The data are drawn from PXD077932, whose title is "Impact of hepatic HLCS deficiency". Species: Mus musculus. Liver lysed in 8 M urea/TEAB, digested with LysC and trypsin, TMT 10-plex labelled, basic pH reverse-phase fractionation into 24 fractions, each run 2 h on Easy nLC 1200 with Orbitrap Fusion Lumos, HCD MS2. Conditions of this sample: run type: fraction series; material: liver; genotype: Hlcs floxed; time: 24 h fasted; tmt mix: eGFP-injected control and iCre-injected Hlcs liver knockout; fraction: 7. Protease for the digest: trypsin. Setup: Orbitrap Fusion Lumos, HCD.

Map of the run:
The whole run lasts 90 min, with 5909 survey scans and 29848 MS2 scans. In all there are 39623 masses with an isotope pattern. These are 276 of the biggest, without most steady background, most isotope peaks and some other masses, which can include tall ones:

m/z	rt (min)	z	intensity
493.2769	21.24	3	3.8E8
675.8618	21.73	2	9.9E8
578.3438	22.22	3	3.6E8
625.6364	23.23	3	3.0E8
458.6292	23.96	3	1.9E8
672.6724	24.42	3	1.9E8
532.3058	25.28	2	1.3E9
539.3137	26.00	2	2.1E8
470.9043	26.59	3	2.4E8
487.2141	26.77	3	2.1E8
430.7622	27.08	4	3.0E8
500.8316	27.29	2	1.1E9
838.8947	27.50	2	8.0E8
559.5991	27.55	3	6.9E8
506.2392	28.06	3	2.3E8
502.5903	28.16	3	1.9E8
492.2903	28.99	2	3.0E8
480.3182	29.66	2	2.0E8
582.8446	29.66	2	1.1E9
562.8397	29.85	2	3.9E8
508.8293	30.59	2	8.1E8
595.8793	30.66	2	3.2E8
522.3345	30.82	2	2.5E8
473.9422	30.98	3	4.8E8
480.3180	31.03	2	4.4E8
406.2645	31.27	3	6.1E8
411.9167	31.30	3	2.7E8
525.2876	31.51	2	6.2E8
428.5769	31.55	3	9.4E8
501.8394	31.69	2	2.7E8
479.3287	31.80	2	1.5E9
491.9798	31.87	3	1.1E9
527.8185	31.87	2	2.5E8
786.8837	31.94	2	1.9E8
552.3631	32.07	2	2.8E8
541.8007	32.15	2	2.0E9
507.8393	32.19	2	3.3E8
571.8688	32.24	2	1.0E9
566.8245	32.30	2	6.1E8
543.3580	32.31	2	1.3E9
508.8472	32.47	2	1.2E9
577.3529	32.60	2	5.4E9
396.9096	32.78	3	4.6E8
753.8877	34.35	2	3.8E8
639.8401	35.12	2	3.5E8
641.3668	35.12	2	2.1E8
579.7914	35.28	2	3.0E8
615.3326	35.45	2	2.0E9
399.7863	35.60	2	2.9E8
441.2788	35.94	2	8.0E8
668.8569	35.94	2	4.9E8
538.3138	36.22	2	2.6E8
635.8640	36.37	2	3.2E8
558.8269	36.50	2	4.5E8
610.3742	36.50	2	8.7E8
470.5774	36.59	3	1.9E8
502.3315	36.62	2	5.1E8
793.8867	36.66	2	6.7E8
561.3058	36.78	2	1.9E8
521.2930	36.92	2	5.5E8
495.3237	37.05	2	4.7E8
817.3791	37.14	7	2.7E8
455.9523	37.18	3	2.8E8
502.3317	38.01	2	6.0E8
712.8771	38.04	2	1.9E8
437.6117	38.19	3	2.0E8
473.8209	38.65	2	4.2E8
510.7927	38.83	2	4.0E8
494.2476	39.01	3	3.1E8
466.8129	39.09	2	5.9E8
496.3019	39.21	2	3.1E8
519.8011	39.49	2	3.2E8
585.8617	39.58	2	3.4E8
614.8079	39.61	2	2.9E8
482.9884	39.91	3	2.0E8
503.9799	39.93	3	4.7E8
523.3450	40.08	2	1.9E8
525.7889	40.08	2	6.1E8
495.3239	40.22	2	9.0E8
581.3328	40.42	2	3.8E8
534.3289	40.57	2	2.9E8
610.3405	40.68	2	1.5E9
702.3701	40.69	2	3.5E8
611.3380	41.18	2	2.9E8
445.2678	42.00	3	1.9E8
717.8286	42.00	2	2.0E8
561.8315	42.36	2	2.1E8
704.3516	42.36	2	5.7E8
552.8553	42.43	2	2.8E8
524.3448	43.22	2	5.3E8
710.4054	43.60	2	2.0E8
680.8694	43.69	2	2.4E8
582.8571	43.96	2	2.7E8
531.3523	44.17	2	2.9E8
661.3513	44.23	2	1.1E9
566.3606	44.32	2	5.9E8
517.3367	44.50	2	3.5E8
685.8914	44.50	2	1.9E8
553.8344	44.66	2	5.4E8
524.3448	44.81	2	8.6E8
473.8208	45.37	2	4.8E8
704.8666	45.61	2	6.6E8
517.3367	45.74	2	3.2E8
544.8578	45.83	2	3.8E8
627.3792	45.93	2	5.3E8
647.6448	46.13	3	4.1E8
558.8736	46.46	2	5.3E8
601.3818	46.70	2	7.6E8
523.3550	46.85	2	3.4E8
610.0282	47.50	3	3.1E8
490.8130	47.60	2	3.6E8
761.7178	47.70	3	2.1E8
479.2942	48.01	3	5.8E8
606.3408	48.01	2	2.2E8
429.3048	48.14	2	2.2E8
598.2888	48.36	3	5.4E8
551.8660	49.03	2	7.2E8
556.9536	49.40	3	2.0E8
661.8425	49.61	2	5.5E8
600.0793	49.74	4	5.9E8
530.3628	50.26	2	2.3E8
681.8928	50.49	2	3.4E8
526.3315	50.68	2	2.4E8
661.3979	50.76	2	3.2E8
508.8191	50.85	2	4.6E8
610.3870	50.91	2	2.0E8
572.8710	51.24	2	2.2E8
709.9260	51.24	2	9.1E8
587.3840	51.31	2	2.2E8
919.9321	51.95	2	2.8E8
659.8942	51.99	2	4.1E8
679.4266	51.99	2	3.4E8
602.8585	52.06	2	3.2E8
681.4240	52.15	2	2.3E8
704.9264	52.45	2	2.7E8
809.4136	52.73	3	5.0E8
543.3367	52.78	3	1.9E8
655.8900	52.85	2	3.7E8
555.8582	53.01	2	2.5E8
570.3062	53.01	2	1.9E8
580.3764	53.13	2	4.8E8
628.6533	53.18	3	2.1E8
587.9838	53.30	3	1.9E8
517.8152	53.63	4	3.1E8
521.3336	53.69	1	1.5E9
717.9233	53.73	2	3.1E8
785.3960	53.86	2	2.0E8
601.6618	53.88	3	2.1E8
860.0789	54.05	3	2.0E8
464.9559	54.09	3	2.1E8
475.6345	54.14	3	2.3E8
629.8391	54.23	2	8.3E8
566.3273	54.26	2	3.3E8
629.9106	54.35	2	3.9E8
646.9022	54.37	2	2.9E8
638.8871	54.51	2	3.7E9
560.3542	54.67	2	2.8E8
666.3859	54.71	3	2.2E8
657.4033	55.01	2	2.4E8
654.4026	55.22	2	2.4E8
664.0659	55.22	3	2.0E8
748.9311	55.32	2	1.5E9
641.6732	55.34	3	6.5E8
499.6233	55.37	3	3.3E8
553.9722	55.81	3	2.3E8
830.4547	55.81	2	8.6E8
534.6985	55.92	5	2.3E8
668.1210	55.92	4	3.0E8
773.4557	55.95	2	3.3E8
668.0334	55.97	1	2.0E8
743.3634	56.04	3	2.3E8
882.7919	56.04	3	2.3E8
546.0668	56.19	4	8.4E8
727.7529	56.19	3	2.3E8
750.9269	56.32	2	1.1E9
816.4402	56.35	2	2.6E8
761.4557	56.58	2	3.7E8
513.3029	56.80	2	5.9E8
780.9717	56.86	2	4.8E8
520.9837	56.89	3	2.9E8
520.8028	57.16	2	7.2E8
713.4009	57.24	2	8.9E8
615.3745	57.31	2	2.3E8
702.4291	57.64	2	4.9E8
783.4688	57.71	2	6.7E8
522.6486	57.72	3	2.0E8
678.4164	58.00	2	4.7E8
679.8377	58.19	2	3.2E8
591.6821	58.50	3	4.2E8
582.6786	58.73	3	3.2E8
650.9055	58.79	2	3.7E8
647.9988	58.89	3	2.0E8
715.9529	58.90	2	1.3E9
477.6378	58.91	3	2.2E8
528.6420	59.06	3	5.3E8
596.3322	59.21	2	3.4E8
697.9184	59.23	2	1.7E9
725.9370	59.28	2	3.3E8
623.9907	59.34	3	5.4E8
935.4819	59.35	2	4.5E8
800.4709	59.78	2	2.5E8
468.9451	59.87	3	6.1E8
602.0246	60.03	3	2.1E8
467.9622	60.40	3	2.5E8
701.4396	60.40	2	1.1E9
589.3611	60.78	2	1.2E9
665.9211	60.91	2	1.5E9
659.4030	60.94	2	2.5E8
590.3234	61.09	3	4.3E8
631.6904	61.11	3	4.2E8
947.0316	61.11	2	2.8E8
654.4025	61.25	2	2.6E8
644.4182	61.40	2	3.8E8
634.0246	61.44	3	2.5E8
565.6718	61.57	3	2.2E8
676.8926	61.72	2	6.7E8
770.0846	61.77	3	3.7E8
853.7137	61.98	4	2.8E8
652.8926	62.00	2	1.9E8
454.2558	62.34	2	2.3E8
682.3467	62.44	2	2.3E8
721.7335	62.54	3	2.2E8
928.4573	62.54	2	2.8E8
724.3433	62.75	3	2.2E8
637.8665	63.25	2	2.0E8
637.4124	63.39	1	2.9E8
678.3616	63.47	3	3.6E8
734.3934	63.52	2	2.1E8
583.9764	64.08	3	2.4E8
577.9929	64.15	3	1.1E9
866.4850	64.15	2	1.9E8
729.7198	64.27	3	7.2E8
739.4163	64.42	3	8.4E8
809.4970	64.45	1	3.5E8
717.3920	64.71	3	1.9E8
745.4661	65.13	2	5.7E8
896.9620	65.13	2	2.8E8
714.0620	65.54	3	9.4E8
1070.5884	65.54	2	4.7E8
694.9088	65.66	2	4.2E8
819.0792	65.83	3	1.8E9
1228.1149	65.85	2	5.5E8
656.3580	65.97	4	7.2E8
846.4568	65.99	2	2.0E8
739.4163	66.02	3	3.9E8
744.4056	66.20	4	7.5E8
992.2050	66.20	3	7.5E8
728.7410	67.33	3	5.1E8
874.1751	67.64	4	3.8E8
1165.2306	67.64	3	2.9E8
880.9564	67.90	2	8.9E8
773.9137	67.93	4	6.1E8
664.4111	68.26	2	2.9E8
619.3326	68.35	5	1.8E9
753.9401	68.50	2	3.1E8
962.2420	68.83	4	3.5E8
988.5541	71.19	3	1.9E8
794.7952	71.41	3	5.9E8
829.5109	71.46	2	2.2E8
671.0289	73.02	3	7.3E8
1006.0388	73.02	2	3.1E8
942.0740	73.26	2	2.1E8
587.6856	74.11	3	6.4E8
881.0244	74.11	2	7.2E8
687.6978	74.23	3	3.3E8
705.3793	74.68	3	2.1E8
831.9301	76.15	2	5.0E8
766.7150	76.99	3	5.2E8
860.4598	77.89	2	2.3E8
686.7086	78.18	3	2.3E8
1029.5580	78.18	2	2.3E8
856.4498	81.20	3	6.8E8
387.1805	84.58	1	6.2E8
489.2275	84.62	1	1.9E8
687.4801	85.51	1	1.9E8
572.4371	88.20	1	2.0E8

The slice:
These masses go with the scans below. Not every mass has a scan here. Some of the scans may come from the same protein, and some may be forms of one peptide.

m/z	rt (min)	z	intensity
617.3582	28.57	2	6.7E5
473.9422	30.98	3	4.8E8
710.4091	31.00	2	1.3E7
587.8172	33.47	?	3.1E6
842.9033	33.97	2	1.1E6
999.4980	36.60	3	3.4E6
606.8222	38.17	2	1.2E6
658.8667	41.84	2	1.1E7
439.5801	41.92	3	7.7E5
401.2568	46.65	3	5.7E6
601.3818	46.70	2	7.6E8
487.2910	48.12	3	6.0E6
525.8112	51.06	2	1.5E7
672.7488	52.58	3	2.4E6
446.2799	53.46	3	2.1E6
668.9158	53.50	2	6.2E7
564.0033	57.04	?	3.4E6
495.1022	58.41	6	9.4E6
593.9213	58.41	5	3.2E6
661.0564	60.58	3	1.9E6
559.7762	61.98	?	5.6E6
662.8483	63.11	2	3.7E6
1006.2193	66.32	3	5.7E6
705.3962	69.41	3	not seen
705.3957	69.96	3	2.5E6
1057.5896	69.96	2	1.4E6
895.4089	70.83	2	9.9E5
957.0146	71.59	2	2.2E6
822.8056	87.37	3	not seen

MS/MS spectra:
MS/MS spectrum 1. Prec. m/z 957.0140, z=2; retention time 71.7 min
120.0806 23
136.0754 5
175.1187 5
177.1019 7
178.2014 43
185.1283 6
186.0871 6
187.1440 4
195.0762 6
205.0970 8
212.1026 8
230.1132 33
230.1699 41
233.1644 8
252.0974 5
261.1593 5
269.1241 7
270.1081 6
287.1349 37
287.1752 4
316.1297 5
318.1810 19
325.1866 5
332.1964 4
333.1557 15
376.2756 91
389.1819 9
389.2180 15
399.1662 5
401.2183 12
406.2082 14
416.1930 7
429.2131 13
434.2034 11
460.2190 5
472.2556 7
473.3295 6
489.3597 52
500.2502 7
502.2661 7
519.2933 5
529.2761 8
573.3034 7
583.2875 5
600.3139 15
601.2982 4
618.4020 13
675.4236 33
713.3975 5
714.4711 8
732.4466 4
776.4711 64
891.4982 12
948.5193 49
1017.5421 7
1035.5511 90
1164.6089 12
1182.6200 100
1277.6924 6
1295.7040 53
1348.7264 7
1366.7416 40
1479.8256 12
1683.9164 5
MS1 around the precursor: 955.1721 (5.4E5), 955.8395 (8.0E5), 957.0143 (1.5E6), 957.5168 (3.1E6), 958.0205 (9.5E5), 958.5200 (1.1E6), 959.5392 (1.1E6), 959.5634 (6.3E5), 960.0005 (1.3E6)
Fragment matches: 376.2756: y1 +K[+229.1629] | 489.3597: y2 +I | 618.4020: y3 +E | 675.4236: y4 +G | 776.4711: y5 +T | 891.4982: y6 +D | 948.5193: y7 +G | 1035.5511: y8 +S | 1182.6200: y9 +F | 1295.7040: y10 +L | 1366.7416: y11 +A | 1479.8256: y12 +L | 1683.9164: y14 +GF | 230.1132: b2 +TQ | 287.1349: b3 +G | 434.2034: b4 +F | 1017.5421: y8-H2O | 1164.6089: y9-H2O | 1277.6924: y10-H2O | 1348.7264: y11-H2O | 212.1026: b2-H2O | 269.1241: b3-H2O | 270.1081: b3-NH3 | 416.1930: b4-H2O | 529.2761: b5-H2O | 600.3139: b6-H2O | 601.2982: b6-NH3 | 713.3975: b7-H2O | 406.2082: a4 | 177.1019: internal GF-CO | 185.1283: internal LA | 186.0871: internal QG | 205.0970: internal GF | 233.1644: internal FL-CO | 261.1593: internal FL | 318.1810: internal GFL | 332.1964: internal FLA | 333.1557: internal QGF | 389.2180: internal GFLA | 120.0806: imm F | 230.1699: intact tag
Match: TQGFLALFSGDTGEIK[+229.1629] 99%

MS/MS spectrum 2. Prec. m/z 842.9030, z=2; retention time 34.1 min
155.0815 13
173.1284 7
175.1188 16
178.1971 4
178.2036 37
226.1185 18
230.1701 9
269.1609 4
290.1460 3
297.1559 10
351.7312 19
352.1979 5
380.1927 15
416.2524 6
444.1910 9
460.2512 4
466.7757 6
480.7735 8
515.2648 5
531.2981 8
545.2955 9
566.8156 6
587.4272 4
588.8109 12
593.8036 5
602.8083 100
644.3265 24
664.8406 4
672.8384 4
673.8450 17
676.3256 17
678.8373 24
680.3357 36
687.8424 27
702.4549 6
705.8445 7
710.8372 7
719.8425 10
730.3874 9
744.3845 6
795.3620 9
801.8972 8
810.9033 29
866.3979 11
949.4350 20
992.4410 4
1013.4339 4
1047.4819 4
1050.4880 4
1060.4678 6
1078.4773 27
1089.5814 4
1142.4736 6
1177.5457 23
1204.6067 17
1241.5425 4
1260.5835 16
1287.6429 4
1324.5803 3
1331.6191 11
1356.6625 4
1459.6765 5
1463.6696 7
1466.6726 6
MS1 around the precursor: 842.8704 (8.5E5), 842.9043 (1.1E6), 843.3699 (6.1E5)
Fragment matches: 587.4272: b1 +[+229.1629]-K[+229.1629] | 702.4549: b2 +D | 1089.5814: b5 +EEE | 545.2955: b5^2 | 1204.6067: b6 +D | 602.8083: b6^2 | 676.3256: b7^2 +M[+15.9949] | 719.8425: b8^2 +S | 593.8036: b6-H2O^2 | 1287.6429: b7-CH4SO | 710.8372: b8-H2O^2 | 810.9033: p-CH4SO^2 | 230.1701: intact tag
Match: [+229.1629]-K[+229.1629]DEEEDM[+15.9949]SLD 98%

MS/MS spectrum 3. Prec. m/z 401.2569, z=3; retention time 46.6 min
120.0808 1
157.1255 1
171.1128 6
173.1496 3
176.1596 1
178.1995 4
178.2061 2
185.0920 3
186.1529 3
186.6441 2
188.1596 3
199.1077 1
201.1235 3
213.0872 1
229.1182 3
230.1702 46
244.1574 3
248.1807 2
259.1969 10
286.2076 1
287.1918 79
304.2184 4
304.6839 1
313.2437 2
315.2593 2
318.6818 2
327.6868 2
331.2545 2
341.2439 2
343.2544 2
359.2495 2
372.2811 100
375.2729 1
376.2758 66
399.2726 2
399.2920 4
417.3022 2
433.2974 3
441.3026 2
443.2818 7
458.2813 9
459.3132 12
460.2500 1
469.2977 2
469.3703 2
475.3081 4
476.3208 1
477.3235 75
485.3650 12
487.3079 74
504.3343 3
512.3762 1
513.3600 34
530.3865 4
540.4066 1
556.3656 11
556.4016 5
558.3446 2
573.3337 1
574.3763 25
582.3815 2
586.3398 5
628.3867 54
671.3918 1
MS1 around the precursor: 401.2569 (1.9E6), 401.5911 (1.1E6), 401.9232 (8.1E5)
Fragment matches: 376.2758: y1 +K[+229.1629] | 477.3235: y2 +T | 574.3763: y3 +P | 287.1918: b1 +[+229.1629]-G | 513.3600: b3 +II | 628.3867: b4 +D | 359.2495: y1-NH3 | 459.3132: y2-H2O | 556.3656: y3-H2O | 671.3918: y4-H2O | 259.1969: a1 | 372.2811: a2 | 485.3650: a3 | 171.1128: internal PT-CO | 185.0920: internal DP-CO | 199.1077: internal PT | 201.1235: internal ID-CO | 213.0872: internal DP | 229.1182: internal ID | 230.1702: intact tag
Match: [+229.1629]-GIIDPTK[+229.1629] 90%

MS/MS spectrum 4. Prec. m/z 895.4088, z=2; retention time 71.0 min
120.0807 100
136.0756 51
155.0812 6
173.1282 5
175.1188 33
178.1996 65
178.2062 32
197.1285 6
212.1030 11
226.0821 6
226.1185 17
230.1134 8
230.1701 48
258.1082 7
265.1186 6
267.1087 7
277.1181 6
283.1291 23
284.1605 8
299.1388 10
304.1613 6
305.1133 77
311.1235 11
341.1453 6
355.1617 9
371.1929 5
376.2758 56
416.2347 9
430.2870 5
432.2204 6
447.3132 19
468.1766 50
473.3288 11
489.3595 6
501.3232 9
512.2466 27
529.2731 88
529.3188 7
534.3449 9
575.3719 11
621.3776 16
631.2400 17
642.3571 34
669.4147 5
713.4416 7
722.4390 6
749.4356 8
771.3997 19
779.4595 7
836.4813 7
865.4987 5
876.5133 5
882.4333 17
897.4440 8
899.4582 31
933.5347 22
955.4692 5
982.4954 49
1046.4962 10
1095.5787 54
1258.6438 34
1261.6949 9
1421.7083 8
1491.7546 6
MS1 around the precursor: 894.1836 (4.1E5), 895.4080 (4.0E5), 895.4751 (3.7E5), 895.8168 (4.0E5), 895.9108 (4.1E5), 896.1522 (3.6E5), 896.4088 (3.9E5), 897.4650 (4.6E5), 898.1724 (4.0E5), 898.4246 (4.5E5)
Fragment matches: none made
Match: none found

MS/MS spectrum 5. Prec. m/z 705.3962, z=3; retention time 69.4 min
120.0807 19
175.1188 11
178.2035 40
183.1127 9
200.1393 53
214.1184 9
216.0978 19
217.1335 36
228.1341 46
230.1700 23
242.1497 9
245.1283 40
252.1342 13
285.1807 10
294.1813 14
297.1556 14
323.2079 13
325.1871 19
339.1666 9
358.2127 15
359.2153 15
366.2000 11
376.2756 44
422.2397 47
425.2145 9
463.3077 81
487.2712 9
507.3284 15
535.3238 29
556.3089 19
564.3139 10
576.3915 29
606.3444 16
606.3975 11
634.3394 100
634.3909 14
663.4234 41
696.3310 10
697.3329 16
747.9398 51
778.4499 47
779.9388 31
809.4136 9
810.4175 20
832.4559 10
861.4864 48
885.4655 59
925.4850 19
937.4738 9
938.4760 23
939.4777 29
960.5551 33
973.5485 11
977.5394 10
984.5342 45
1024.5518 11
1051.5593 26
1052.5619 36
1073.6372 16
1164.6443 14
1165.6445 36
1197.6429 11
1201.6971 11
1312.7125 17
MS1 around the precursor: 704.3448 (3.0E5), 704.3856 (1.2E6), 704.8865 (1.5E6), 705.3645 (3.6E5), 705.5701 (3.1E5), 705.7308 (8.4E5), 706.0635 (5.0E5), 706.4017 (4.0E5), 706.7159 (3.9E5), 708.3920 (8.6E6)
Fragment matches: 376.2756: y1 +K[+229.1629] | 463.3077: y2 +S | 576.3915: y3 +L | 663.4234: y4 +S | 778.4499: y5 +D | 925.4850: y6 +M[+15.9949] | 1024.5518: y7 +V | 779.9388: y12^2 | 228.1341: b2 +NL | 556.3089: b5 +SQL | 977.5394: b9 | 323.2079: y4-H2O^2 | 861.4864: y6-CH4SO | 960.5551: y7-CH4SO | 1073.6372: y8-CH4SO | 1201.6971: y9-CH4SO | 747.9398: y12-CH4SO^2 | 297.1556: b3-H2O | 425.2145: b4-H2O | 832.4559: b8-NH3 | 200.1393: a2 | 294.1813: internal PPV | 325.1871: internal PVQ | 422.2397: internal PPVQ | 535.3238: internal PPVQI | 634.3909: internal PPVQIV | 230.1700: intact tag
Match: NLSQLPPVQIVM[+15.9949]DSLSK[+229.1629] 99%

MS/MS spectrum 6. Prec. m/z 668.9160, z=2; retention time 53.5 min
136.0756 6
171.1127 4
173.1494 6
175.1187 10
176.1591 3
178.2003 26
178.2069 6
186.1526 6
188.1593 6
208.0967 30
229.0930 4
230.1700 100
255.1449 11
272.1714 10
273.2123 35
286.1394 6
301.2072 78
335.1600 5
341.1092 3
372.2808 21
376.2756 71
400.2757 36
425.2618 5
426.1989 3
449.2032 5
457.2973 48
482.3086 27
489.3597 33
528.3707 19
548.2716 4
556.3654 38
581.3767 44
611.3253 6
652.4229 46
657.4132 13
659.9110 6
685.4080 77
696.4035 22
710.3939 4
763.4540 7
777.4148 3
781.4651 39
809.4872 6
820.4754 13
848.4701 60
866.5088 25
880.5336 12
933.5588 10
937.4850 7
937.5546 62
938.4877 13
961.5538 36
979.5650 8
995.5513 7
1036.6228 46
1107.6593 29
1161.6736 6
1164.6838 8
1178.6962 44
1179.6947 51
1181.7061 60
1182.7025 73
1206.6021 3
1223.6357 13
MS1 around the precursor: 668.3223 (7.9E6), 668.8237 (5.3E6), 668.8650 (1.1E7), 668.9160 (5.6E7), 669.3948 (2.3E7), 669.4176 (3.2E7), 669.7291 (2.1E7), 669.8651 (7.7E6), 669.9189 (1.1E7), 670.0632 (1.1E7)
Fragment matches: 376.2756: y1 +K[+229.1629] | 489.3597: y2 +I | 652.4229: y3 +Y | 781.4651: y4 +E | 880.5336: y5 +V | 937.5546: y6 +G | 1036.6228: y7 +V | 301.2072: b1 +[+229.1629]-A | 400.2757: b2 +V | 457.2973: b3 +G | 556.3654: b4 +V | 685.4080: b5 +E | 848.4701: b6 +Y | 961.5538: b7 +I | 763.4540: y4-H2O | 273.2123: a1 | 372.2808: a2 | 528.3707: a4 | 657.4132: a5 | 820.4754: a6 | 933.5588: a7 | 659.9110: p-H2O^2 | 286.1394: internal GVE | 449.2032: internal GVEY | 136.0756: imm Y | 230.1700: intact tag
Match: [+229.1629]-AVGVEYIK[+229.1629] 99%

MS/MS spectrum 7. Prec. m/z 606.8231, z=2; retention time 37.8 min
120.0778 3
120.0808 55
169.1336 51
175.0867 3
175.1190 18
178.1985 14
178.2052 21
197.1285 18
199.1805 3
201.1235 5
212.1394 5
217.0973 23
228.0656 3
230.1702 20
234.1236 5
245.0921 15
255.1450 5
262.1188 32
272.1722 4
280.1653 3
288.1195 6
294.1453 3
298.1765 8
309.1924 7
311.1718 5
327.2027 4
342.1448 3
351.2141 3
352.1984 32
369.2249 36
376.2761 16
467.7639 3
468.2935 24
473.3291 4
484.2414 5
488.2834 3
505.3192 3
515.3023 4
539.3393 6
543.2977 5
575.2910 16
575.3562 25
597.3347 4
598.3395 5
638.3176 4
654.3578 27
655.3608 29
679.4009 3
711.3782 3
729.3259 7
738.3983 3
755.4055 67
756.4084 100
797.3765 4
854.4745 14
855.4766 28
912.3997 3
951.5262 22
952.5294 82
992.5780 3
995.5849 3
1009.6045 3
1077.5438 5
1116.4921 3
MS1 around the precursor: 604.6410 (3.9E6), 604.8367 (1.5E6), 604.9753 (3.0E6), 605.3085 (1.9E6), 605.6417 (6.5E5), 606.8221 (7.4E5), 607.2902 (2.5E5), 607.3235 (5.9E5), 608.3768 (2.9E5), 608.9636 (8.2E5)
Fragment matches: none made
Match: no confident match

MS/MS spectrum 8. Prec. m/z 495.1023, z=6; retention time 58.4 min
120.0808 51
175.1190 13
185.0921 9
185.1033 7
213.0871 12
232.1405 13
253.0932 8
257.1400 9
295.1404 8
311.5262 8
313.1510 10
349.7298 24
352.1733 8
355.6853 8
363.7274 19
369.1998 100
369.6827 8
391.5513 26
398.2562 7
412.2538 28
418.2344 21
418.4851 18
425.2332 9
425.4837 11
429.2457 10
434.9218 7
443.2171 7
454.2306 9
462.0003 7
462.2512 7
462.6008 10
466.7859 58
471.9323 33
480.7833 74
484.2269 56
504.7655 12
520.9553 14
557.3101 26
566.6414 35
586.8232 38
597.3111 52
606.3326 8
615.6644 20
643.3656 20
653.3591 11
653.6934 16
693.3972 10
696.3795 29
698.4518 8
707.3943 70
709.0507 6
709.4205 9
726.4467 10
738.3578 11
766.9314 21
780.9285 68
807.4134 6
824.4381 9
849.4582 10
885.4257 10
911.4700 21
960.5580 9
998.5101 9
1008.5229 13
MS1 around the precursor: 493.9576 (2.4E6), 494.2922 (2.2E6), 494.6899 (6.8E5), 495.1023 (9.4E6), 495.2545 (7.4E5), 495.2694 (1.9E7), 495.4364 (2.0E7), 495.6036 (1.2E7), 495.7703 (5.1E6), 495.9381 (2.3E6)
Fragment matches: 175.1190: y1 +R | 232.1405: y2 +G | 369.1998: y3 +H | 185.1033: y3^2 | 484.2269: y4 +D | 597.3111: y5 +I | 696.3795: y6 +V | 824.4381: y7 +Q | 911.4700: y8 +S | 1008.5229: y9 +P | 504.7655: y9^2 | 726.4467: b5 | 363.7274: b5^2 | 412.2538: b6^2 +P | 960.5580: b7 +H | 480.7833: b7^2 | 586.8232: b9^2 +PD | 391.5513: b9^3 | 643.3656: b10^2 +I | 429.2457: b10^3 | 707.3943: b11^2 +Q | 471.9323: b11^3 | 780.9285: b12^2 +F | 520.9553: b12^3 | 849.4582: b13^2 +H | 566.6414: b13^3 | 615.6644: b14^3 +F | 653.3591: b15^3 +L | 352.1733: y3-NH3 | 807.4134: y7-NH3 | 709.4205: b5-NH3 | 698.4518: a5 | 185.0921: internal PS | 213.0871: internal PD | 253.0932: internal DH | 295.1404: internal PSQ-H2O | 313.1510: internal PSQ | 454.2306: internal PDIQ | 738.3578: internal PDIQFH | 120.0808: imm F | 653.6934: b15^3 13C
Match: [+229.1629]-SRPGVPHPDIQFHFLPSQVIDHGR 99%

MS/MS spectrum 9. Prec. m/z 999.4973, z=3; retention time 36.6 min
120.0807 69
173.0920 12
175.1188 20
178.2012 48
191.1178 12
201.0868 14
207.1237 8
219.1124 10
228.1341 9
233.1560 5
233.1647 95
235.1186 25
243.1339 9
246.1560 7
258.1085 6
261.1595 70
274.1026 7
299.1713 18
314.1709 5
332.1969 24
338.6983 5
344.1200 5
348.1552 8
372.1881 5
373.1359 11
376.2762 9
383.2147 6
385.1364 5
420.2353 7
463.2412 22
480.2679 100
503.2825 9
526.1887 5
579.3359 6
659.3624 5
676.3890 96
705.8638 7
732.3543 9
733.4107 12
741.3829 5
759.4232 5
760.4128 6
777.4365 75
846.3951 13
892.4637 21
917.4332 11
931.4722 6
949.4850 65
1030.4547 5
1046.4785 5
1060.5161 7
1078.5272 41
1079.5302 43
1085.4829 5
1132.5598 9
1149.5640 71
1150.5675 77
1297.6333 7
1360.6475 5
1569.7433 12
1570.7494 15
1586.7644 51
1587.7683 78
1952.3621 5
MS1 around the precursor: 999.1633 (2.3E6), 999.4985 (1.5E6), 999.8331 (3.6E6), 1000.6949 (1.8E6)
Fragment matches: none made
Match: no confident match

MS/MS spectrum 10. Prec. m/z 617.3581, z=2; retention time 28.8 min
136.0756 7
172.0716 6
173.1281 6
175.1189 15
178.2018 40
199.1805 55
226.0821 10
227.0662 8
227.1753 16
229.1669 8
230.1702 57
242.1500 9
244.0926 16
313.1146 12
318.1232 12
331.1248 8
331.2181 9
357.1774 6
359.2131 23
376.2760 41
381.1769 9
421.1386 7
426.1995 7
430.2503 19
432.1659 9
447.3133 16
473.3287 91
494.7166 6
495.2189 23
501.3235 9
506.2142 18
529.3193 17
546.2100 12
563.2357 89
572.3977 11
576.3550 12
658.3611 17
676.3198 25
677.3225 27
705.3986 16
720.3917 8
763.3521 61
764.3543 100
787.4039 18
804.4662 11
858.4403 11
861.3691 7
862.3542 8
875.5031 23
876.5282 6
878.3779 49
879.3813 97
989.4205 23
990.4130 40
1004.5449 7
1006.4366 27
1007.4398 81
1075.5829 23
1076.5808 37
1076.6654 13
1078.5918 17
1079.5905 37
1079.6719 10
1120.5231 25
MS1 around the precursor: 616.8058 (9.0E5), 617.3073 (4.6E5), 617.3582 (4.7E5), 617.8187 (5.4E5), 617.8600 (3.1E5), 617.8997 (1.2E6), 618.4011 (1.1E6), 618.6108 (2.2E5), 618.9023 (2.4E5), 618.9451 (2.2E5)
Fragment matches: 376.2760: y1 +K[+229.1629] | 447.3133: y2 +A | 576.3550: y3 +E | 705.3986: y4 +E | 804.4662: y5 +V | 875.5031: y6 +A | 359.2131: b1 +[+229.1629]-E | 430.2503: b2 +A | 529.3193: b3 +V | 658.3611: b4 +E | 787.4039: b5 +E | 858.4403: b6 +A | 331.2181: a1 | 501.3235: a3 | 230.1702: intact tag
Match: [+229.1629]-EAVEEAK[+229.1629] 99%

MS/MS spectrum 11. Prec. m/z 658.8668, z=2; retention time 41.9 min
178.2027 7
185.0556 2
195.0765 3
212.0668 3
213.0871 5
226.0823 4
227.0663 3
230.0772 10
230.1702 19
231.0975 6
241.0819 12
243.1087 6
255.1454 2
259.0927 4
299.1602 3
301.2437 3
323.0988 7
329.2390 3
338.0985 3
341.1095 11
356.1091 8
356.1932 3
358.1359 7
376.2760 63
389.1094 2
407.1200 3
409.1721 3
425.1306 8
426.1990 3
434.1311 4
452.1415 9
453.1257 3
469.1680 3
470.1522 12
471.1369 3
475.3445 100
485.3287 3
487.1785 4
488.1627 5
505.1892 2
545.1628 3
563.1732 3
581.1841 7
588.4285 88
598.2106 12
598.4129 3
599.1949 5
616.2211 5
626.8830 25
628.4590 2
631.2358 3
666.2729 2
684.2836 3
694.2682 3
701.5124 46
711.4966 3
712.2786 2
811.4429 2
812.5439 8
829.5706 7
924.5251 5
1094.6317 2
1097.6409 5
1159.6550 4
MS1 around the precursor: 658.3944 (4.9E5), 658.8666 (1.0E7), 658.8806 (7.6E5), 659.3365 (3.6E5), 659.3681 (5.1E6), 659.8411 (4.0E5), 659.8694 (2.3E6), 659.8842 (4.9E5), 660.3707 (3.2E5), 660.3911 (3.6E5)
Fragment matches: 376.2760: y1 +K[+229.1629] | 475.3445: y2 +V | 588.4285: y3 +I | 701.5124: y4 +L | 829.5706: y5 +Q | 259.0927: b2 +EE | 488.1627: b4 +DN | 616.2211: b5 +Q | 812.5439: y5-NH3 | 241.0819: b2-H2O | 356.1091: b3-H2O | 470.1522: b4-H2O | 471.1369: b4-NH3 | 598.2106: b5-H2O | 599.1949: b5-NH3 | 712.2786: b6-NH3 | 231.0975: a2 | 230.0772: internal DN | 243.1087: internal NQ | 356.1932: internal NQL | 358.1359: internal DNQ | 487.1785: internal EDNQ | 230.1702: intact tag
Match: EEDNQLIVK[+229.1629] 99%

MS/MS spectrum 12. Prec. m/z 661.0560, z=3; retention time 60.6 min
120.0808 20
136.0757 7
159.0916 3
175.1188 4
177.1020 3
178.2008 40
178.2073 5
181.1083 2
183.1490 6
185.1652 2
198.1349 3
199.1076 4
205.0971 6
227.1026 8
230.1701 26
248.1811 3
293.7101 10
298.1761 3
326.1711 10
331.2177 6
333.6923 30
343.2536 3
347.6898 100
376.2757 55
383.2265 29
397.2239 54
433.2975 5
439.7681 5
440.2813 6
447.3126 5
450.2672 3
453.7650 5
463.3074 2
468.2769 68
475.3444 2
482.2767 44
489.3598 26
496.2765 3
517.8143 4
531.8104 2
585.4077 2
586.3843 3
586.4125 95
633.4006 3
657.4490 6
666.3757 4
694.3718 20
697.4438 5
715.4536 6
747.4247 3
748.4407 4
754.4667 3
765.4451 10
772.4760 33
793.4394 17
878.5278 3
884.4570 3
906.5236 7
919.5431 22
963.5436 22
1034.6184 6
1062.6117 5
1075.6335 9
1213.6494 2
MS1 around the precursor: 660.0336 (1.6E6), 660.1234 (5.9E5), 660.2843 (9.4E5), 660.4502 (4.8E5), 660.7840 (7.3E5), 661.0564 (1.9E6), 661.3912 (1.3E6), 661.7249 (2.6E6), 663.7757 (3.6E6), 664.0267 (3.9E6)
Fragment matches: 376.2757: y1 +K[+229.1629] | 489.3598: y2 +L | 586.4125: y3 +P | 293.7101: y3^2 | 715.4536: y4 +E | 772.4760: y5 +G | 919.5431: y6 +F | 1075.6335: y8 +GV | 331.2177: b1 +[+229.1629]-T | 468.2769: b2 +H | 694.3718: b4 +PE | 347.6898: b4^2 | 793.4394: b5 +V | 397.2239: b5^2 | 906.5236: b6 +I | 453.7650: b6^2 | 963.5436: b7 +G | 482.2767: b7^2 | 1062.6117: b8 +V | 531.8104: b8^2 | 697.4438: y4-H2O | 754.4667: y5-H2O | 748.4407: y12-H2O^2 | 450.2672: b2-H2O | 440.2813: a2 | 666.3757: a4 | 765.4451: a5 | 878.5278: a6 | 1034.6184: a8 | 177.1020: internal FG-CO | 199.1076: internal PE-CO | 205.0971: internal FG | 227.1026: internal PE | 326.1711: internal PEV | 496.2765: internal PEVIG | 120.0808: imm F | 230.1701: intact tag
Match: [+229.1629]-THPEVIGVFGEPLK[+229.1629] 99%

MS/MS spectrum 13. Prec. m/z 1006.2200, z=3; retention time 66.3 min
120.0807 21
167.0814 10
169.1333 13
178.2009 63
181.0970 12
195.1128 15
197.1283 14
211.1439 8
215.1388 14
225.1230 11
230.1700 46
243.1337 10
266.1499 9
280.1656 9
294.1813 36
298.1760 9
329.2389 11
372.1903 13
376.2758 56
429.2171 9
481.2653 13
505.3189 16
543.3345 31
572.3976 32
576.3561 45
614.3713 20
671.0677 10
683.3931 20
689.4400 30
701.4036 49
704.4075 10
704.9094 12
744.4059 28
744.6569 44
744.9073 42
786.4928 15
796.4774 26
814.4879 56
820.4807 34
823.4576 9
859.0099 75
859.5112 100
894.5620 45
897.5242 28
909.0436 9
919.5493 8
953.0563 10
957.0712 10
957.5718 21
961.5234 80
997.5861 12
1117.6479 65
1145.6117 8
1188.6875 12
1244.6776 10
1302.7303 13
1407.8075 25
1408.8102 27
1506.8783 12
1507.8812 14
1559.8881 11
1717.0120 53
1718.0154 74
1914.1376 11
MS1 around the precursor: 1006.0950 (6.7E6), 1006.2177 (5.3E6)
Fragment matches: 376.2758: y1 +K[+229.1629] | 505.3189: y2 +E | 576.3561: y3 +A | 689.4400: y4 +I | 820.4807: y5 +M | 919.5493: y6 +V | 1117.6479: y8 +PT | 1188.6875: y9 +A | 1302.7303: y10 +N | 329.2389: b1 +[+229.1629]-V | 543.3345: b3 +VD | 614.3713: b4 +A | 701.4036: b5 +S | 814.4879: b6 +I | 961.5234: b7 +M[+15.9949] | 1145.6117: b9 +PS | 1244.6776: b10 +V | 280.1656: y3-NH3^2 | 683.3931: b5-H2O | 796.4774: b6-H2O | 897.5242: b7-CH4SO | 786.4928: a6 | 298.1760: internal PTV | 372.1903: internal SGNL | 429.2171: internal PTVM | 230.1700: intact tag
Match: [+229.1629]-VVDASIM[+15.9949]PSVVSGNLNAPTVMIAEK[+229.1629] 99%

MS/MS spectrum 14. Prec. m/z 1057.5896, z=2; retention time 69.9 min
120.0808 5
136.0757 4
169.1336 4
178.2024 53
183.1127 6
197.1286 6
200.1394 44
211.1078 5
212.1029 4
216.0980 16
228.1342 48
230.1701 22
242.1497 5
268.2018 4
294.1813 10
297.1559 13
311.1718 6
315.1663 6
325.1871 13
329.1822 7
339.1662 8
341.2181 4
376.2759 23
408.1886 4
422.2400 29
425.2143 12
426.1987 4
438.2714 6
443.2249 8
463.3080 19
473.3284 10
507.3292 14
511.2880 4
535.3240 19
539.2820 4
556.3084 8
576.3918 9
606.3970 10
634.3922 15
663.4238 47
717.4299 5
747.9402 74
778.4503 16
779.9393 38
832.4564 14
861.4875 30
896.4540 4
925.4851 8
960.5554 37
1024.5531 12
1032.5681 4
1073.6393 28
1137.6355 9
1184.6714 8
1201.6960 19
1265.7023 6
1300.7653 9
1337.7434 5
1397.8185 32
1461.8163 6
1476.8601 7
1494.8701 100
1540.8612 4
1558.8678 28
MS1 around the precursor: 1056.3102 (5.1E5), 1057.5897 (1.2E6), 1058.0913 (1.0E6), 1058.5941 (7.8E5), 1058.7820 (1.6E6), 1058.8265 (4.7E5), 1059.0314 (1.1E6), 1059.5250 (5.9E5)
The same neutral mass as scan 5, in a different charge state. The peaks in common include that scan's y1, y2, y3, y4, y5, y6, y7 and y12^2.
Fragment matches: 376.2759: y1 +K[+229.1629] | 463.3080: y2 +S | 576.3918: y3 +L | 663.4238: y4 +S | 778.4503: y5 +D | 925.4851: y6 +M[+15.9949] | 1024.5531: y7 +V | 1137.6355: y8 +I | 1265.7023: y9 +Q | 1461.8163: y11 +PV | 1558.8678: y12 +P | 779.9393: y12^2 | 228.1342: b2 +NL | 315.1663: b3 +S | 443.2249: b4 +Q | 556.3084: b5 +L | 861.4875: y6-CH4SO | 960.5554: y7-CH4SO | 1073.6393: y8-CH4SO | 1201.6960: y9-CH4SO | 1300.7653: y10-CH4SO | 1397.8185: y11-CH4SO | 1494.8701: y12-CH4SO | 1540.8612: y12-H2O | 747.9402: y12-CH4SO^2 | 211.1078: b2-NH3 | 297.1559: b3-H2O | 425.2143: b4-H2O | 426.1987: b4-NH3 | 539.2820: b5-NH3 | 832.4564: b8-NH3 | 200.1394: a2 | 294.1813: internal PPV | 311.1718: internal LSQ-H2O | 325.1871: internal PVQ | 329.1822: internal LSQ | 341.2181: internal VQI | 422.2400: internal PPVQ | 438.2714: internal PVQI | 535.3240: internal PPVQI | 634.3922: internal PPVQIV | 230.1701: intact tag
Match: NLSQLPPVQIVM[+15.9949]DSLSK[+229.1629] 99%

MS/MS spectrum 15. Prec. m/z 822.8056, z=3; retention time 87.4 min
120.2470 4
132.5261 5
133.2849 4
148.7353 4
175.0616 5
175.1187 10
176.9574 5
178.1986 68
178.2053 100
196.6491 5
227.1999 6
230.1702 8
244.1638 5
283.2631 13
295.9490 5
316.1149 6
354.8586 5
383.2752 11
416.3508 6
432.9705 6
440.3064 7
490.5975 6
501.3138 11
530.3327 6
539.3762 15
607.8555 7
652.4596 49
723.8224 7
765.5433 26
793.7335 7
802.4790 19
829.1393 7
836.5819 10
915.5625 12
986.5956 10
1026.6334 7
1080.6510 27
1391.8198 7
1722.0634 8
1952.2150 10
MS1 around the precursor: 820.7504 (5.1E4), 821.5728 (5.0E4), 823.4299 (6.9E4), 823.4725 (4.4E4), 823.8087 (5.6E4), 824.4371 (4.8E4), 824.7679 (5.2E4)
Fragment matches: 175.1187: y1 +R | 501.3138: y4 +VLN | 802.4790: y7 +STL | 915.5625: y8 +L | 986.5956: y9 +A | 440.3064: b2 +[+229.1629]-PL | 539.3762: b3 +V | 652.4596: b4 +I | 765.5433: b5 +I | 836.5819: b6 +A | 1080.6510: b8 +ED | 316.1149: internal AED | 230.1702: intact tag
Match: [+229.1629]-PLVIIAEDVDGEALSTLVLNR 99%

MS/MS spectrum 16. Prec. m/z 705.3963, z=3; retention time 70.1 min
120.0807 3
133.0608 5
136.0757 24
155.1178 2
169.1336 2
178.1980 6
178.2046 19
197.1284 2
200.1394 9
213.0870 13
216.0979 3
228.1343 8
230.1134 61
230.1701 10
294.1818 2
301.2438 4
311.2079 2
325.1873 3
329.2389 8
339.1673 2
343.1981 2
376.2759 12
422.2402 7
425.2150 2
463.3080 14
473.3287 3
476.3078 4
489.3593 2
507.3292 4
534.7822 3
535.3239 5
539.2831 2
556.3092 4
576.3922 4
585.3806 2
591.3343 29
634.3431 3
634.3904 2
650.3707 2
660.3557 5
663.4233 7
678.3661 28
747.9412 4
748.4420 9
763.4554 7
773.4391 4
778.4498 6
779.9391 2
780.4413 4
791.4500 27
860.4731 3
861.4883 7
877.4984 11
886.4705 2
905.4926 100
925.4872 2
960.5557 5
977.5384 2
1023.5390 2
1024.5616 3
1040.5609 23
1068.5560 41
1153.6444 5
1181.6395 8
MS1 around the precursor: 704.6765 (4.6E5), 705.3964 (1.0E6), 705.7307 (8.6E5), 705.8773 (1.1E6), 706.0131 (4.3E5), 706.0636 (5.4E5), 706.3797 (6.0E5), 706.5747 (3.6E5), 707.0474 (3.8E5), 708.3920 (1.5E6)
The same precursor as scan 5. Shared peaks include scan 5's y1, y2, y3, y4, y5, y6, y7 and y12^2.
Fragment matches: 376.2759: y1 +K[+229.1629] | 463.3080: y2 +S | 576.3922: y3 +L | 663.4233: y4 +S | 778.4498: y5 +D | 925.4872: y6 +M[+15.9949] | 1024.5616: y7 +V | 779.9391: y12^2 | 228.1343: b2 +NL | 556.3092: b5 +SQL | 977.5384: b9 | 861.4883: y6-CH4SO | 960.5557: y7-CH4SO | 747.9412: y12-CH4SO^2 | 425.2150: b4-H2O | 539.2831: b5-NH3 | 200.1394: a2 | 230.1701: intact tag
Match: NLSQLPPVQIVM[+15.9949]DSLSK[+229.1629] 90%

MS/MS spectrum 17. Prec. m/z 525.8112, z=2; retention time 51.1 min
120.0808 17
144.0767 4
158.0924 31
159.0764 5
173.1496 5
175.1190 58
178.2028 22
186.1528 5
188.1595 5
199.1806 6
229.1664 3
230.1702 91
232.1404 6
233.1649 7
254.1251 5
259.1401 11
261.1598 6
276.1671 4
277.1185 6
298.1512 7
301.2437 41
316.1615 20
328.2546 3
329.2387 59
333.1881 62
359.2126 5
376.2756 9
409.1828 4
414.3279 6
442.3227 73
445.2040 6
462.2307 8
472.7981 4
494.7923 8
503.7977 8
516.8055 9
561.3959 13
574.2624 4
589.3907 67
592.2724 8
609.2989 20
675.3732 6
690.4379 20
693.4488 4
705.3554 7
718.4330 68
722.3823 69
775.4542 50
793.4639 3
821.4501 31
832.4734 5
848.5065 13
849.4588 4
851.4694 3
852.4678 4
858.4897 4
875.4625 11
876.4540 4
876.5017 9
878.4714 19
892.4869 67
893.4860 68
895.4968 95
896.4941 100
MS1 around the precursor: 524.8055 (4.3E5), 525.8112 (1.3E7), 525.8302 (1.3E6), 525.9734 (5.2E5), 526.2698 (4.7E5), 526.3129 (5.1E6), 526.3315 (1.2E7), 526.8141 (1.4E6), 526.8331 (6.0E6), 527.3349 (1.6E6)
Fragment matches: 175.1190: y1 +R | 276.1671: y2 +T | 333.1881: y3 +G | 462.2307: y4 +E | 609.2989: y5 +F | 722.3823: y6 +L | 329.2387: b1 +[+229.1629]-V | 442.3227: b2 +L | 589.3907: b3 +F | 718.4330: b4 +E | 775.4542: b5 +G | 876.5017: b6 +T | 158.0924: y1-NH3 | 259.1401: y2-NH3 | 316.1615: y3-NH3 | 445.2040: y4-NH3 | 592.2724: y5-NH3 | 705.3554: y6-NH3 | 858.4897: b6-H2O | 301.2437: a1 | 414.3279: a2 | 561.3959: a3 | 690.4379: a4 | 848.5065: a6 | 516.8055: p-H2O^2 | 159.0764: internal GT | 233.1649: internal LF-CO | 261.1598: internal LF | 277.1185: internal FE | 120.0808: imm F | 230.1702: intact tag
Match: [+229.1629]-VLFEGTR 99%

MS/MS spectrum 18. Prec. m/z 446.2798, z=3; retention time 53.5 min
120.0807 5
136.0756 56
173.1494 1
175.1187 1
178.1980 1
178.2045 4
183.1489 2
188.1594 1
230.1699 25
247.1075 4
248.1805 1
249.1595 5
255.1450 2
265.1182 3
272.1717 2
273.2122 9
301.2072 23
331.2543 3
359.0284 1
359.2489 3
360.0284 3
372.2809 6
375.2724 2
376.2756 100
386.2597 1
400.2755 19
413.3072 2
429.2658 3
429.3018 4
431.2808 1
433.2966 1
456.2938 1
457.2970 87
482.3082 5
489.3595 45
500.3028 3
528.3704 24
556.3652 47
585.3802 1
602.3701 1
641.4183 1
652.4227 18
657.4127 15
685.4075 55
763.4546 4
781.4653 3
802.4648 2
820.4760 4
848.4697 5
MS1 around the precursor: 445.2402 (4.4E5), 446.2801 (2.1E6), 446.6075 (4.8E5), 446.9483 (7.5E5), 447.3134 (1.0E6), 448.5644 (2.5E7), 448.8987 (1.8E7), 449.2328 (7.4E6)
The same neutral mass as scan 6, at another charge and at about the same time. Recurring here: that scan's b3, b4, b5, b6, y1, y2, y3 and y4.
Fragment matches: 376.2756: y1 +K[+229.1629] | 489.3595: y2 +I | 652.4227: y3 +Y | 781.4653: y4 +E | 301.2072: b1 +[+229.1629]-A | 400.2755: b2 +V | 457.2970: b3 +G | 556.3652: b4 +V | 685.4075: b5 +E | 848.4697: b6 +Y | 359.2489: y1-NH3 | 763.4546: y4-H2O | 273.2122: a1 | 372.2809: a2 | 429.3018: a3 | 528.3704: a4 | 657.4127: a5 | 820.4760: a6 | 136.0756: imm Y | 230.1699: intact tag
Match: [+229.1629]-AVGVEYIK[+229.1629] 99%

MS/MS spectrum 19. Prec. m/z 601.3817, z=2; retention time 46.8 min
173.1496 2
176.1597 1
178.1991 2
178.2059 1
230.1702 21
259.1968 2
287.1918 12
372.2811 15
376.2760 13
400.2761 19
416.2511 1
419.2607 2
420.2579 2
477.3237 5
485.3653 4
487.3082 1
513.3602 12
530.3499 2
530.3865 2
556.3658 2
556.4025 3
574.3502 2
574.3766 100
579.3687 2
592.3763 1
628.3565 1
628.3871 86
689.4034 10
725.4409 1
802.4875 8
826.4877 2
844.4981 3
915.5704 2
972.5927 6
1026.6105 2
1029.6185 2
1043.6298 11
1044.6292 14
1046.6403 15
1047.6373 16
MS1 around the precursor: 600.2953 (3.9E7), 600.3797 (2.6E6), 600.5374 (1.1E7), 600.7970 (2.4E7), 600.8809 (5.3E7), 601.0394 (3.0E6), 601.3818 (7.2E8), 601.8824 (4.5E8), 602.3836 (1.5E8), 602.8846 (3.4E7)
The same neutral mass as scan 3, at another charge and at about the same time. Recurring here: scan 3's b1, b3, b4, y1, y2 and y3.
Fragment matches: 376.2760: y1 +K[+229.1629] | 477.3237: y2 +T | 574.3766: y3 +P | 689.4034: y4 +D | 802.4875: y5 +I | 915.5704: y6 +I | 287.1918: b1 +[+229.1629]-G | 400.2761: b2 +I | 513.3602: b3 +I | 628.3871: b4 +D | 725.4409: b5 +P | 826.4877: b6 +T | 556.3658: y3-H2O | 259.1968: a1 | 372.2811: a2 | 485.3653: a3 | 592.3763: p-H2O^2 | 230.1702: intact tag
Match: [+229.1629]-GIIDPTK[+229.1629] 95%

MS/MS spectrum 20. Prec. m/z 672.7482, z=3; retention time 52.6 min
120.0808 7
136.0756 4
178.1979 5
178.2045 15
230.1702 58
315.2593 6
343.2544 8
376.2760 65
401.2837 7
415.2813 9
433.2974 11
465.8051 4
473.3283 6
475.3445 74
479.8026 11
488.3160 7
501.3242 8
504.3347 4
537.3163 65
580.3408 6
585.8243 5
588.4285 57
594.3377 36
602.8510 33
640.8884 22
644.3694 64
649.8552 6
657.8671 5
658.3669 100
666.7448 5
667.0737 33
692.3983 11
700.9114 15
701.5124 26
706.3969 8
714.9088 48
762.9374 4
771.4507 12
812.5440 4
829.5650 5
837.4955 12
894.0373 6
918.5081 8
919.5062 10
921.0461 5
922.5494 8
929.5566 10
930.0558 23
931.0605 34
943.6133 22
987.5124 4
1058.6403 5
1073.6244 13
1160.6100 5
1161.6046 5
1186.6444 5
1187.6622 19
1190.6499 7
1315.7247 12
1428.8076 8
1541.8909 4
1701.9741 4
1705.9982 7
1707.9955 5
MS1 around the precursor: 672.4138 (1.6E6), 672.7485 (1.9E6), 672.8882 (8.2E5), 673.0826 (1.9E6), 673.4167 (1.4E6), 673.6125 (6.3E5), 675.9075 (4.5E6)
Relative to scan 11, the neutral mass is about 699.50 Da heavier. Shared peaks include scan 11's y1, y2, y3 and y4. Shifted by that mass: scan 11's b4 to 1187.6622 (b6 here), b5 to 1315.7247 (b7 here).
Fragment matches: 376.2760: y1 +K[+229.1629] | 475.3445: y2 +V | 588.4285: y3 +I | 701.5124: y4 +L | 943.6133: y6 +NQ | 1058.6403: y7 +D | 837.4955: y10^2 +K[+229.1629]EE | 343.2544: b1 +[+229.1629]-I | 415.2813: b3^2 +K[+229.1629]E | 479.8026: b4^2 +E | 1073.6244: b5 +D | 537.3163: b5^2 | 1187.6622: b6 +N | 594.3377: b6^2 | 1315.7247: b7 +Q | 658.3669: b7^2 | 1428.8076: b8 +L | 714.9088: b8^2 | 1541.8909: b9 +I | 771.4507: b9^2 | 585.8243: b6-NH3^2 | 649.8552: b7-NH3^2 | 706.3969: b8-NH3^2 | 762.9374: b9-NH3^2 | 315.2593: a1 | 666.7448: p-H2O^3 | 667.0737: p-NH3^3 | 230.1702: intact tag
Match: [+229.1629]-IK[+229.1629]EEDNQLIVK[+229.1629] 99%

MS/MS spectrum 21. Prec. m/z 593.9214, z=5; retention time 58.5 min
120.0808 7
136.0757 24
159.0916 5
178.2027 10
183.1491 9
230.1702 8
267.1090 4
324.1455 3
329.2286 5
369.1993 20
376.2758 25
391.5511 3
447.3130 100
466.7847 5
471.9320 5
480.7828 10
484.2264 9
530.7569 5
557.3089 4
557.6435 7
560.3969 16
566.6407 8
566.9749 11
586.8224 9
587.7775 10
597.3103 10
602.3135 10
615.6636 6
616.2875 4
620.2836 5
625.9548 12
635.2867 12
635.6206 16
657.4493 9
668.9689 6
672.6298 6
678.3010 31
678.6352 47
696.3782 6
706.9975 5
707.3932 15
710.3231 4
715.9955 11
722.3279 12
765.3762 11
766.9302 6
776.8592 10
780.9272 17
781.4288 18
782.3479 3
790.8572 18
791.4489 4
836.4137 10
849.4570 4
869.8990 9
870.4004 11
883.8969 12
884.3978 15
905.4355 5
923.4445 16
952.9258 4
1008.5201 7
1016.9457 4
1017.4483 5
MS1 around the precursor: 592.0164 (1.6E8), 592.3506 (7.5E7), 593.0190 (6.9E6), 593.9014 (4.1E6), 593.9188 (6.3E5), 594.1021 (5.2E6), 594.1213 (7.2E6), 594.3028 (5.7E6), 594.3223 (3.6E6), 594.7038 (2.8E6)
Same neutral mass as scan 8, in a different charge state and at about the same time. Shared peaks include that scan's b13^2, b13^3, b14^3, y3, y4, y5, y6 and y9.
Fragment matches: 369.1993: y3 +HGR | 484.2264: y4 +D | 597.3103: y5 +I | 696.3782: y6 +V | 1008.5201: y9 +PSQ | 480.7828: b7^2 | 586.8224: b9^2 +PD | 391.5511: b9^3 | 707.3932: b11^2 +IQ | 471.9320: b11^3 | 780.9272: b12^2 +F | 849.4570: b13^2 +H | 566.6407: b13^3 | 615.6636: b14^3 +F | 120.0808: imm F | 230.1702: intact tag | 566.9749: b13^3 13C | 781.4288: b12^2 13C
Match: [+229.1629]-SRPGVPHPDIQFHFLPSQVIDHGR 90%

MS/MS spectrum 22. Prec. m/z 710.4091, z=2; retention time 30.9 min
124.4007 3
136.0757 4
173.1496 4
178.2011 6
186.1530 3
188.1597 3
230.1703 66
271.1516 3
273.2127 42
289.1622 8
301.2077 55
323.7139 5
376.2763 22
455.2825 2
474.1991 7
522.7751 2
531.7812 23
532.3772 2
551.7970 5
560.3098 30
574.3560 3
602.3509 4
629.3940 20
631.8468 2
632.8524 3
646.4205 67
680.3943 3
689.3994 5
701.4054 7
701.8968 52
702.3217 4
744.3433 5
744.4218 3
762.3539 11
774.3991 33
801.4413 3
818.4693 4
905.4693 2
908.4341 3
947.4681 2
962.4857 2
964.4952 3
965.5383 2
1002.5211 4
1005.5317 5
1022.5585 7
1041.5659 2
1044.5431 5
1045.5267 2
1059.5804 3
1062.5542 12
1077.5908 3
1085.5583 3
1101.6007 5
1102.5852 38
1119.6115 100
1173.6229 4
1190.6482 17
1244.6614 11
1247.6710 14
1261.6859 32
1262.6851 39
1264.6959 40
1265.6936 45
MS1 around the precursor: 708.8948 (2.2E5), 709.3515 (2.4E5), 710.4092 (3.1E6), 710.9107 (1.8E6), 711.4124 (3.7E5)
Fragment matches: 376.2763: y1 +K[+229.1629] | 532.3772: y2 +R | 646.4205: y3 +N | 818.4693: y5 +GD | 965.5383: y6 +F | 1022.5585: y7 +G | 1119.6115: y8 +P | 560.3098: y8^2 | 301.2077: b1 +[+229.1629]-A | 455.2825: b3 +PG | 602.3509: b4 +F | 774.3991: b6 +GD | 1044.5431: b8 +NR | 522.7751: b8^2 | 629.3940: y3-NH3 | 744.4218: y4-NH3 | 801.4413: y5-NH3 | 1005.5317: y7-NH3 | 1101.6007: y8-H2O | 1102.5852: y8-NH3 | 551.7970: y8-NH3^2 | 273.2127: a1 | 574.3560: a4 | 701.4054: p-H2O^2 | 701.8968: p-NH3^2 | 271.1516: internal NR | 474.1991: internal PGFGD | 230.1703: intact tag
Match: [+229.1629]-APGFGDNRK[+229.1629] 99%

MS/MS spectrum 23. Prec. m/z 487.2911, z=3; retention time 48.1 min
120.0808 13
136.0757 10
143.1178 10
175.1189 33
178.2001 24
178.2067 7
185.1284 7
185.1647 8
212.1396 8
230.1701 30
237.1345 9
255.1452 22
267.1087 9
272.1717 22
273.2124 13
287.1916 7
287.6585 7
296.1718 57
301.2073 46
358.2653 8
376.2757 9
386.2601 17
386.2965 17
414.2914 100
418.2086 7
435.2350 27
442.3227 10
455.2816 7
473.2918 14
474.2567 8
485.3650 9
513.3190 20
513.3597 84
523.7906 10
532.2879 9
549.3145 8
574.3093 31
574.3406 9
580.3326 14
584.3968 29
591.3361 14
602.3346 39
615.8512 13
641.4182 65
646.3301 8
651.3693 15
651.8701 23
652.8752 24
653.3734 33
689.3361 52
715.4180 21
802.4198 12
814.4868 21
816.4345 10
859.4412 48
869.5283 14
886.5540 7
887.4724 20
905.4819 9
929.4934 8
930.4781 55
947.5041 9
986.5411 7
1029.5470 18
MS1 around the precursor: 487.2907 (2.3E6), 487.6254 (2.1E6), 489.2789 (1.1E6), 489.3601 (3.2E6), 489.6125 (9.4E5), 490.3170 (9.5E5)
Fragment matches: 175.1189: y1 +R | 272.1717: y2 +P | 435.2350: y3 +Y | 591.3361: y4 +R | 296.1718: y4^2 | 947.5041: y8 | 474.2567: y8^2 | 523.7906: y9^2 +V | 580.3326: y10^2 +L | 301.2073: b1 +[+229.1629]-A | 414.2914: b2 +L | 513.3597: b3 +V | 584.3968: b4 +A | 641.4182: b5 +G | 869.5283: b7 +ID | 513.3190: b8^2 +R | 255.1452: y2-NH3 | 418.2086: y3-NH3 | 574.3093: y4-NH3 | 287.6585: y4-NH3^2 | 689.3361: y5-NH3 | 802.4198: y6-NH3 | 859.4412: y7-NH3 | 929.4934: y8-H2O | 930.4781: y8-NH3 | 1029.5470: y9-NH3 | 273.2124: a1 | 386.2965: a2 | 485.3650: a3 | 136.0757: imm Y | 230.1701: intact tag
Match: [+229.1629]-ALVAGIDRYPR 99%

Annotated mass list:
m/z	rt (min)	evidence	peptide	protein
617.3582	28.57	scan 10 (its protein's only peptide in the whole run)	[+229.1629]-EAVEEAK[+229.1629]	Tmem102 (rests on one peptide)
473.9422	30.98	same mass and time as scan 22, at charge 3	[+229.1629]-APGFGDNRK[+229.1629]	Hspd1
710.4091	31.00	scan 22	[+229.1629]-APGFGDNRK[+229.1629]	Hspd1
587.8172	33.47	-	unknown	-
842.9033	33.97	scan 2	[+229.1629]-K[+229.1629]DEEEDM[+15.9949]SLD	Adrm1
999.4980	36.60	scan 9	unknown	-
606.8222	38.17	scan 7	unknown	-
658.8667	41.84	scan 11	EEDNQLIVK[+229.1629]	Cd82
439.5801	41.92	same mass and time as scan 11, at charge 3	EEDNQLIVK[+229.1629]	Cd82
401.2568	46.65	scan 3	[+229.1629]-GIIDPTK[+229.1629]	Hspd1 (or a close relative)
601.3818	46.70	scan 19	[+229.1629]-GIIDPTK[+229.1629]	Hspd1 (or a close relative)
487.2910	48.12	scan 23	[+229.1629]-ALVAGIDRYPR	Rpl27
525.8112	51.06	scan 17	[+229.1629]-VLFEGTR	Chdh
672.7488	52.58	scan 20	[+229.1629]-IK[+229.1629]EEDNQLIVK[+229.1629]	Cd82
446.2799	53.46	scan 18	[+229.1629]-AVGVEYIK[+229.1629]	Chdh
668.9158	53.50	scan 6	[+229.1629]-AVGVEYIK[+229.1629]	Chdh
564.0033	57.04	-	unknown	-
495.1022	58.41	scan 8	[+229.1629]-SRPGVPHPDIQFHFLPSQVIDHGR	Chdh
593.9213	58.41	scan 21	[+229.1629]-SRPGVPHPDIQFHFLPSQVIDHGR	Chdh
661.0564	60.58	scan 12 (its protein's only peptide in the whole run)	[+229.1629]-THPEVIGVFGEPLK[+229.1629]	Timm21 (rests on one peptide)
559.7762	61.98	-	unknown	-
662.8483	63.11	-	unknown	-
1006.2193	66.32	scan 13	[+229.1629]-VVDASIM[+15.9949]PSVVSGNLNAPTVMIAEK[+229.1629]	Chdh
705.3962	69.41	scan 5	NLSQLPPVQIVM[+15.9949]DSLSK[+229.1629]	Adhfe1
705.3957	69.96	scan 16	NLSQLPPVQIVM[+15.9949]DSLSK[+229.1629]	Adhfe1
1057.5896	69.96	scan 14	NLSQLPPVQIVM[+15.9949]DSLSK[+229.1629]	Adhfe1
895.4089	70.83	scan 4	unknown	-
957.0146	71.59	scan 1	TQGFLALFSGDTGEIK[+229.1629]	Ruvbl2
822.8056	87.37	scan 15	[+229.1629]-PLVIIAEDVDGEALSTLVLNR	Hspd1

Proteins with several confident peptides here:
- Scans 3, 15, 19 and 22: 3 peptides of 60 kDa heat shock protein, mitochondrial (Hspd1, P63038). These scans cover residues 270-290, 302-310 and 517-523 of its 573 residues. 1 of the peptides could also come from a close relative.
- Scans 6, 8, 13, 17, 18 and 21: 4 peptides of Choline dehydrogenase, mitochondrial (Chdh, Q8BJ64). These scans cover residues 267-281, 391-414 and 544-568 of its 596 residues.
- Scans 11 and 20: 2 peptides of CD82 antigen (Cd82, P40237). These scans cover residues 179-189 of its 266 residues.